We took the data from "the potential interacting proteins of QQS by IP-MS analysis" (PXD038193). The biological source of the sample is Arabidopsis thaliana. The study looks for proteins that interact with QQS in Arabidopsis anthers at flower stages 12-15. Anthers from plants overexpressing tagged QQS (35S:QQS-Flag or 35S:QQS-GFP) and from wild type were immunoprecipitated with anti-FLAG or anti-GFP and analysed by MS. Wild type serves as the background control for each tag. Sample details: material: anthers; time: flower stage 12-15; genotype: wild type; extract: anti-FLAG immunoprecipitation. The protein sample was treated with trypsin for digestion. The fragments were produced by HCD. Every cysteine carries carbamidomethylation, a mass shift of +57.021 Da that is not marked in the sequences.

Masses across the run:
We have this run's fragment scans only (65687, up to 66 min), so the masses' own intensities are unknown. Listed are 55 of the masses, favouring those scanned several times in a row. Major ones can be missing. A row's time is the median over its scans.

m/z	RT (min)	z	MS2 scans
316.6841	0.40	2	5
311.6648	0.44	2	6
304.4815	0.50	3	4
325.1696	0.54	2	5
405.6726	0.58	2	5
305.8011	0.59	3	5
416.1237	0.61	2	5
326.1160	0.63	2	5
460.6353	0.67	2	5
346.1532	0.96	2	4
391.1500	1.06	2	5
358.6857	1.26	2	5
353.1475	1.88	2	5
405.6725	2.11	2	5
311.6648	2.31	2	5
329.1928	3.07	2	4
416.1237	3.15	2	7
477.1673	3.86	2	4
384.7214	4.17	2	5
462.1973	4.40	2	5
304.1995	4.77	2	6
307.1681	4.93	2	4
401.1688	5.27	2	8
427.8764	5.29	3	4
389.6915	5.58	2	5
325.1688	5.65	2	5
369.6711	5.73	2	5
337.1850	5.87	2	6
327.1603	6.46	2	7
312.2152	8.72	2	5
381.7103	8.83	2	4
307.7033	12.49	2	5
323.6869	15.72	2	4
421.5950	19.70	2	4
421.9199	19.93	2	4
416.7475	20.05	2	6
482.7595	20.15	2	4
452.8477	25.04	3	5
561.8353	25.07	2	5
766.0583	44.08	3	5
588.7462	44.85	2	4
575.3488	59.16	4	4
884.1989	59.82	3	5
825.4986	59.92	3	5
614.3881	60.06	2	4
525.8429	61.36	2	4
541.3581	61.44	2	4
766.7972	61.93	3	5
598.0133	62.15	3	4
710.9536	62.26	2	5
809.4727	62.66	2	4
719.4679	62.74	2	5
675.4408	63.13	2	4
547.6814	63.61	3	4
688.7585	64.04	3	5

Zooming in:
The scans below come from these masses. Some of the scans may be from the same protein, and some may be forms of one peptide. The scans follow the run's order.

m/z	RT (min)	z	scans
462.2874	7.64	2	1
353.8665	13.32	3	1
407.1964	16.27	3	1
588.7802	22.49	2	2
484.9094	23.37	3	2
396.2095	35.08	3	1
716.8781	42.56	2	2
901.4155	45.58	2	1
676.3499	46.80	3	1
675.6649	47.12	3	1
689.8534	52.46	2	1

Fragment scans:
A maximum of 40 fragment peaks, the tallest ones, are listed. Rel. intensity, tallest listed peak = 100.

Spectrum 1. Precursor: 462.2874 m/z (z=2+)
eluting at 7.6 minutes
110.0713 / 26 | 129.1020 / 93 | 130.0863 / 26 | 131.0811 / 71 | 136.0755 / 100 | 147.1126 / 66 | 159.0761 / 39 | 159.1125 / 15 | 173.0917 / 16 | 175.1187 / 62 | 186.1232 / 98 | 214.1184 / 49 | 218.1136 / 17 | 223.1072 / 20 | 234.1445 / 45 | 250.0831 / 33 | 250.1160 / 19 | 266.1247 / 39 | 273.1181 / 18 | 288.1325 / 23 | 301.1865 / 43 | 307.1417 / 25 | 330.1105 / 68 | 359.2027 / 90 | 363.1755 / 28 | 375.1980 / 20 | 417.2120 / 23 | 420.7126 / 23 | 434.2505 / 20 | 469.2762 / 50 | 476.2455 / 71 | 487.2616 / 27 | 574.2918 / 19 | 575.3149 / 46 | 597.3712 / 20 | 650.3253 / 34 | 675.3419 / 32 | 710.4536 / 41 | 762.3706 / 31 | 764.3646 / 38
Fragment matches: {"a_2": 186.1232, "y_1-H2O": 129.1020, "y_1": 147.1126, "y_5": 469.2762, "b_2": 214.1184, "y_3": 301.1865, "y_7": 710.4536, "y_1-NH3": 130.0863, "y_6": 597.3712}
Possible peptides:
#1 NVIKPAPGK (99%)

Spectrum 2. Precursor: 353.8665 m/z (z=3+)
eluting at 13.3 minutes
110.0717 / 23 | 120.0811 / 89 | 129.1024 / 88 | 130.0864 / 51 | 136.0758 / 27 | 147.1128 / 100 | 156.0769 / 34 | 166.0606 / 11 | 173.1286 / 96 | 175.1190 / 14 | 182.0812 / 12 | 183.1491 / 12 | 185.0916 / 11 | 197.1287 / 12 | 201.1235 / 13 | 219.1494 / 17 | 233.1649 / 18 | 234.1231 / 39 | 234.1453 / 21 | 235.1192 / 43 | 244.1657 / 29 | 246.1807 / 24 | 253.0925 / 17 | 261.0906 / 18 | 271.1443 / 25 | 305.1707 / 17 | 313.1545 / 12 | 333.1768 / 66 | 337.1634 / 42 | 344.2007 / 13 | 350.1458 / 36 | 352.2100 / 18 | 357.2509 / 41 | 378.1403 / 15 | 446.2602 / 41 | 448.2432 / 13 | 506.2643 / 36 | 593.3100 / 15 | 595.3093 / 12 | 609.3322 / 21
Fragment matches: {"y_1": 147.1128, "immonium F": 120.0811, "y_1-H2O": 129.1024, "y_1-NH3": 130.0864, "y_2": 244.1657, "y_6^2": 352.2100, "b_8-H2O^2": 448.2432}
Possible peptides:
#1 LQDPSFKPK (90%)

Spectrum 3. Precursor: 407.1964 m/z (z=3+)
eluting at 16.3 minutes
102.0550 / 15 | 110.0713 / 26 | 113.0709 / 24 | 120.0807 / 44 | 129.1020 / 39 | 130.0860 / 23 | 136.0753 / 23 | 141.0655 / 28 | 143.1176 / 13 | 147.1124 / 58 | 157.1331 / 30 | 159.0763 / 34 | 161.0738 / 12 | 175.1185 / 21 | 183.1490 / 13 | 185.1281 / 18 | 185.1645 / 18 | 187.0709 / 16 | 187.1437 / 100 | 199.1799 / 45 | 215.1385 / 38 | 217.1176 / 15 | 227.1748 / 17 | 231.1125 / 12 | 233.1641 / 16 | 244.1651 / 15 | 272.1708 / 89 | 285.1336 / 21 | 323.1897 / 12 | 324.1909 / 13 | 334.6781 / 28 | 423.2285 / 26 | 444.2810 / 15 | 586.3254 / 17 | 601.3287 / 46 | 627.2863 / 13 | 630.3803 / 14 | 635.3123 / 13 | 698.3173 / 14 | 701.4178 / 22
Fragment matches: {"y_1": 147.1124, "y_1-H2O": 129.1020, "a_2": 159.0763, "y_7^2": 423.2285, "immonium H": 110.0713, "y_1-NH3": 130.0860, "immonium Y": 136.0753, "b_2": 187.0709, "immonium E": 102.0550, "y_5": 635.3123}
Possible peptides:
#1 GEGMPLHYSTK (90%)

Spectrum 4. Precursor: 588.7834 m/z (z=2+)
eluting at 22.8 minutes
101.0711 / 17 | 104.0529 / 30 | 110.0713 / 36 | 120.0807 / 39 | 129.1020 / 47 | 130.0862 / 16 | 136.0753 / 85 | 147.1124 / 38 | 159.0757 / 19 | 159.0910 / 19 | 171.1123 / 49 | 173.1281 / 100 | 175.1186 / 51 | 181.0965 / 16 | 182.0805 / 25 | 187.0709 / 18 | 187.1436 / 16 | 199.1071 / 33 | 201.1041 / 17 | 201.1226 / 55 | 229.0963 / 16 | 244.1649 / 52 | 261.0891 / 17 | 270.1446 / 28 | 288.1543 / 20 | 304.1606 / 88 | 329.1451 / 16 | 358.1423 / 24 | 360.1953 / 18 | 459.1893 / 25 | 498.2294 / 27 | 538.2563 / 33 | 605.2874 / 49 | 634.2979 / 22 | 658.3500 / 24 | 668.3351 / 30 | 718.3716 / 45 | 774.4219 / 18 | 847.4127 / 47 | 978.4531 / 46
Fragment matches: {"y_2": 304.1606, "y_1": 175.1186, "y_5": 605.2874, "a_2": 171.1123, "y_7": 847.4127, "y_8": 978.4531, "y_6": 718.3716, "y_9^2": 538.2563, "b_2": 199.1071, "immonium M": 104.0529, "b_4": 459.1893, "int(PME)": 358.1423, "b_2-H2O": 181.0965}
Possible peptides:
#1 TPMEISVDER (99%)

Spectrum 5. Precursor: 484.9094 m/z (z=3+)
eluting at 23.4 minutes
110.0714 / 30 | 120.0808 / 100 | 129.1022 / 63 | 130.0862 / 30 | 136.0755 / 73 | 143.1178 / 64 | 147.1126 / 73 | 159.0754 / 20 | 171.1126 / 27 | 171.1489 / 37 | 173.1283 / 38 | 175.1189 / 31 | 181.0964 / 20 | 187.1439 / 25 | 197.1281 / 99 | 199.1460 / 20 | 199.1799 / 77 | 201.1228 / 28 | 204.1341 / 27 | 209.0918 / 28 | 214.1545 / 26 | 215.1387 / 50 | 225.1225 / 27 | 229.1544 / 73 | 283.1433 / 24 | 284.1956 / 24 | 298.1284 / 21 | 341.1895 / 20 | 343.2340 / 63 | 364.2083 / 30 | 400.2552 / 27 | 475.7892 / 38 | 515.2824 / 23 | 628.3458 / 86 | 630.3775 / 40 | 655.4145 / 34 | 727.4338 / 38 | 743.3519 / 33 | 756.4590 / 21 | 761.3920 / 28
Fragment matches: {"immonium F": 120.0808, "immonium Y": 136.0755, "y_1": 147.1126, "y_1-H2O": 129.1022, "a_2": 215.1387, "y_1-NH3": 130.0862, "immonium H": 110.0714, "y_7": 761.3920, "b_2-H2O": 225.1225, "y_2": 204.1341, "y_3": 341.1895}
Possible peptides:
#1 ELGSGTFGTVYHGK (90%)

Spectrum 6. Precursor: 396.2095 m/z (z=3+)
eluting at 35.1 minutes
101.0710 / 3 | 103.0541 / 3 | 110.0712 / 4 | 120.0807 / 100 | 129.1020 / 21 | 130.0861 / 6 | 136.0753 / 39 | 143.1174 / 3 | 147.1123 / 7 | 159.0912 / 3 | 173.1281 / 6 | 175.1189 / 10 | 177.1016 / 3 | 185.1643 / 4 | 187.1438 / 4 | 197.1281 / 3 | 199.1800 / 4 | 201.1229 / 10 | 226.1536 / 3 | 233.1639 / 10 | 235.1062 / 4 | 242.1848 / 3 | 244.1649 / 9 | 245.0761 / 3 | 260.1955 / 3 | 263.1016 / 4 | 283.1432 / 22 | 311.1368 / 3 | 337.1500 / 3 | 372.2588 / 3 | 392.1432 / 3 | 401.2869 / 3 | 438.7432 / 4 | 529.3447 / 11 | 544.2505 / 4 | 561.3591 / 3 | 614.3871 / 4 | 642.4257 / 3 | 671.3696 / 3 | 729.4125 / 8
Fragment matches: {"immonium F": 120.0807, "immonium Y": 136.0753, "a_2": 283.1432, "y_1-H2O": 129.1020, "y_2": 244.1649, "y_6": 729.4125, "y_1": 147.1123, "y_1-NH3": 130.0861, "int(FD)": 263.1016, "y_5": 614.3871, "y_7^2": 438.7432, "int(FD-CO)": 235.1062, "int(FDE)": 392.1432, "int(DE)": 245.0761, "y_2-H2O": 226.1536, "b_2": 311.1368, "int(LK)": 242.1848, "y_3": 372.2588}
Possible peptides:
#1 FYFDELKPK (99%)

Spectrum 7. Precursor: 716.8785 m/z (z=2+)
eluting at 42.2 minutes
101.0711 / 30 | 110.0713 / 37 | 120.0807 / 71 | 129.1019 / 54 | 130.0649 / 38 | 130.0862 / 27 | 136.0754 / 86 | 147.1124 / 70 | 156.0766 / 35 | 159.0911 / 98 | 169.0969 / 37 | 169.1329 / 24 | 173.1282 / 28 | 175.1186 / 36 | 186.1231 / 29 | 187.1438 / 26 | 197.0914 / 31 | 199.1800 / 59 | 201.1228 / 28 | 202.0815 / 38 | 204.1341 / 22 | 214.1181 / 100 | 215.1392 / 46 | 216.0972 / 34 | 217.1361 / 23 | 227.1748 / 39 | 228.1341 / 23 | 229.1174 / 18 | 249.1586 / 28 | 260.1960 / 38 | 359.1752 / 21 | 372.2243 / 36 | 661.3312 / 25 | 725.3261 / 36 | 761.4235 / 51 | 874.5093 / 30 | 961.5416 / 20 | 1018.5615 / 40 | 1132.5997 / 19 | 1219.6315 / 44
Fragment matches: {"b_2": 214.1181, "y_1": 147.1124, "y_1-H2O": 129.1019, "y_6": 761.4235, "y_11": 1219.6315, "y_9": 1018.5615, "y_2": 260.1960, "b_2-NH3": 197.0914, "y_7": 874.5093, "a_2": 186.1231, "y_1-NH3": 130.0862, "y_8": 961.5416, "y_10": 1132.5997}
Possible peptides:
#1 VNSNGSICLDILK (99%)

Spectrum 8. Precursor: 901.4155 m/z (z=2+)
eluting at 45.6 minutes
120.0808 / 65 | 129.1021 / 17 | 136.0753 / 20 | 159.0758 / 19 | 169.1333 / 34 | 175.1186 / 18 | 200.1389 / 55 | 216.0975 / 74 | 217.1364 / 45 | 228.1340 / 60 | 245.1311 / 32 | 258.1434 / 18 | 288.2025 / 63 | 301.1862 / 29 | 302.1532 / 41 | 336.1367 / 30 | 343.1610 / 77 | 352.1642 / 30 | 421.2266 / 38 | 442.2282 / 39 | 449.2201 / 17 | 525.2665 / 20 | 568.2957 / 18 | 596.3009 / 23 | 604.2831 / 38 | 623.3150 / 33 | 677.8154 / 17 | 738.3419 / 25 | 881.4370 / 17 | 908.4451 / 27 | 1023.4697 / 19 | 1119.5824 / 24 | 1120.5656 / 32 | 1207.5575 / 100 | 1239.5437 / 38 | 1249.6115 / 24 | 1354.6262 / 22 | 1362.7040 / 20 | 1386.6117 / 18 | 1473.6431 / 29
Fragment matches: {"int(GIDG)": 343.1610, "b_3": 216.0975, "immonium F": 120.0808, "y_2": 288.2025, "y_11": 1239.5437, "y_5": 623.3150, "y_13": 1473.6431, "y_8": 908.4451, "y_6": 738.3419, "immonium Y": 136.0753, "y_9": 1023.4697, "b_2": 159.0758, "y_1": 175.1186, "y_12": 1386.6117, "int(GLS)": 258.1434}
Possible peptides:
#1 SAGLSFSEDGIDGYDLR (99%)

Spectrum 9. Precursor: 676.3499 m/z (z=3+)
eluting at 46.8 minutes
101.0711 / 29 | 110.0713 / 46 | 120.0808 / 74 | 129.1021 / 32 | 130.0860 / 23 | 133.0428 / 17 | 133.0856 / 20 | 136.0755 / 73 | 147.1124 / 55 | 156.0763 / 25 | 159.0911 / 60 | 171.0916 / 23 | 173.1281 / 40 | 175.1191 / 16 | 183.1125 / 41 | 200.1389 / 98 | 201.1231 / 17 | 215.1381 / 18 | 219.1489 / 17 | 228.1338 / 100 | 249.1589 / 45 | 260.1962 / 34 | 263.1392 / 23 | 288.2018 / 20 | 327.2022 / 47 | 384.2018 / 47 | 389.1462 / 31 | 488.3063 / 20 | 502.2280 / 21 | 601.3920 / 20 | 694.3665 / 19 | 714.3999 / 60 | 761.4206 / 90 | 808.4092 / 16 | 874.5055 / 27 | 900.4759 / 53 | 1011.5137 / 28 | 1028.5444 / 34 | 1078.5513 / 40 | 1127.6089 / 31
Compared with scan 7, this peptide measures about 594.29 Da heavier. Shared peaks include scan 7's y_1, y_2, y_6 and y_7. Moved by the same mass: that scan's b_2 to 808.4092 (b_7 here).
Fragment matches: {"y_6": 761.4206, "immonium F": 120.0808, "y_1": 147.1124, "b_3": 384.2018, "immonium H": 110.0713, "y_2": 260.1962, "y_1-H2O": 129.1021, "int(CLD)": 389.1462, "y_7": 874.5055, "y_1-NH3": 130.0860, "int(ICLD)": 502.2280, "y_4": 488.3063, "y_5": 601.3920, "b_6": 694.3665, "a_2": 219.1489, "immonium C(cam)": 133.0428, "b_7": 808.4092}
Possible peptides:
#1 VFHPNVNSNGSICLDILK (99%)

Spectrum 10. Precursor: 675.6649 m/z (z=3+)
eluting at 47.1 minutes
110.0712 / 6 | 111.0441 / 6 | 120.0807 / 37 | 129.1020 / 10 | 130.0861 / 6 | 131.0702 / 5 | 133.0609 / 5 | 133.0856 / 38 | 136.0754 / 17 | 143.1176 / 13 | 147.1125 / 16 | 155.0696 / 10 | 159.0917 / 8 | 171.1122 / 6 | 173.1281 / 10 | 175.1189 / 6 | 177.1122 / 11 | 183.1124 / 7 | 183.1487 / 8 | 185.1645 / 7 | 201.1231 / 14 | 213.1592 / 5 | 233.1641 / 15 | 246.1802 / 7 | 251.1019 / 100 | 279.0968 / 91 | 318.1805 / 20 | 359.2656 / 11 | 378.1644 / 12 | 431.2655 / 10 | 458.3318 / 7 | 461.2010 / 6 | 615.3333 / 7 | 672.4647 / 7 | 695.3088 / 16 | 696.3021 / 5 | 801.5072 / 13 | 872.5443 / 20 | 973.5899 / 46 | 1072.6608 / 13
Fragment matches: {"immonium F": 120.0807, "y_6": 695.3088, "a_2": 143.1176, "y_1": 175.1189, "b_2": 171.1122}
Possible peptides:
#1 GINASQFNLGGTGIGSFNDR (60%)

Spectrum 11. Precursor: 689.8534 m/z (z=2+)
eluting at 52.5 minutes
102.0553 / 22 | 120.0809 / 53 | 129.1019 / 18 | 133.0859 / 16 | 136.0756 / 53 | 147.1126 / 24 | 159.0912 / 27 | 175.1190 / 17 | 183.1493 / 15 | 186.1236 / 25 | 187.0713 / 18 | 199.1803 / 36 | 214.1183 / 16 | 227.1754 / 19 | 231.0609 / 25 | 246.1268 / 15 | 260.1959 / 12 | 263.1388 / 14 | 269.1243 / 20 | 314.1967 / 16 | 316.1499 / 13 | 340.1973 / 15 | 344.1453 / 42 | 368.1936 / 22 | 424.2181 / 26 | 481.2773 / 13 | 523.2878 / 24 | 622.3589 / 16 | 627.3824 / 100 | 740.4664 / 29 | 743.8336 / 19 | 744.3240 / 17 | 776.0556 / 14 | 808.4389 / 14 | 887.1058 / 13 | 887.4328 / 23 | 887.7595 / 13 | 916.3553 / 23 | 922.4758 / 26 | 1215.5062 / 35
Fragment matches: {"immonium Y": 136.0756, "b_3": 344.1453, "immonium W": 159.0912, "y_3": 424.2181, "y_7": 922.4758, "b_2": 231.0609, "y_4": 523.2878, "y_1": 147.1126, "y_1-H2O": 129.1019, "y_5": 622.3589, "y_6": 808.4389, "a_3": 316.1499}
Possible peptides:
#1 DDLLNWVVNYK (99%)
Apparently also in the isolation window: DGWFHTGDIGEILPNGVLK [z=3] - y_2 260.1959, y_6 627.3824, y_7 740.4664, b_8 916.3553, b_11 1215.5062

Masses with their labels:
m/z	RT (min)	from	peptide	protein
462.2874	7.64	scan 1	NVIKPAPGK	ERDJ3B
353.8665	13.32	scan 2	LQDPSFKPK	PU1
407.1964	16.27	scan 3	GEGMPLHYSTK	ERDJ3B
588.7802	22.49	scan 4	TPMEISVDER	PU1
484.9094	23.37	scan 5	ELGSGTFGTVYHGK	RAF20 (or a close relative)
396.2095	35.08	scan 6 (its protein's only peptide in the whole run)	FYFDELKPK	CpNIFS3 (rests on one peptide)
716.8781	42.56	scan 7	VNSNGSICLDILK	UBC28
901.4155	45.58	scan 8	SAGLSFSEDGIDGYDLR	PU1
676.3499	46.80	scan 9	VFHPNVNSNGSICLDILK	UBC28
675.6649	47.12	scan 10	GINASQFNLGGTGIGSFNDR (uncertain)	PU1, if the peptide is right
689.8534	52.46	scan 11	DDLLNWVVNYK	PU1

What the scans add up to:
- Scans 1 and 3: 2 peptides of DnaJ protein ERDJ3B (ERDJ3B, Q9LZK5). These scans cover residues 162-170 and 307-317 of its 346 residues.
- Scans 2, 4, 8 and 11: 4 peptides of Pullulanase 1, chloroplastic (PU1, Q8GTR4). These scans cover residues 116-132, 535-545, 733-742 and 818-826 of its 965 residues. Scan 10 may belong here too.
- Scans 7 and 9: 2 peptides of Ubiquitin-conjugating enzyme E2 28 (UBC28, Q94F47). These scans cover residues 73-90 of its 148 residues.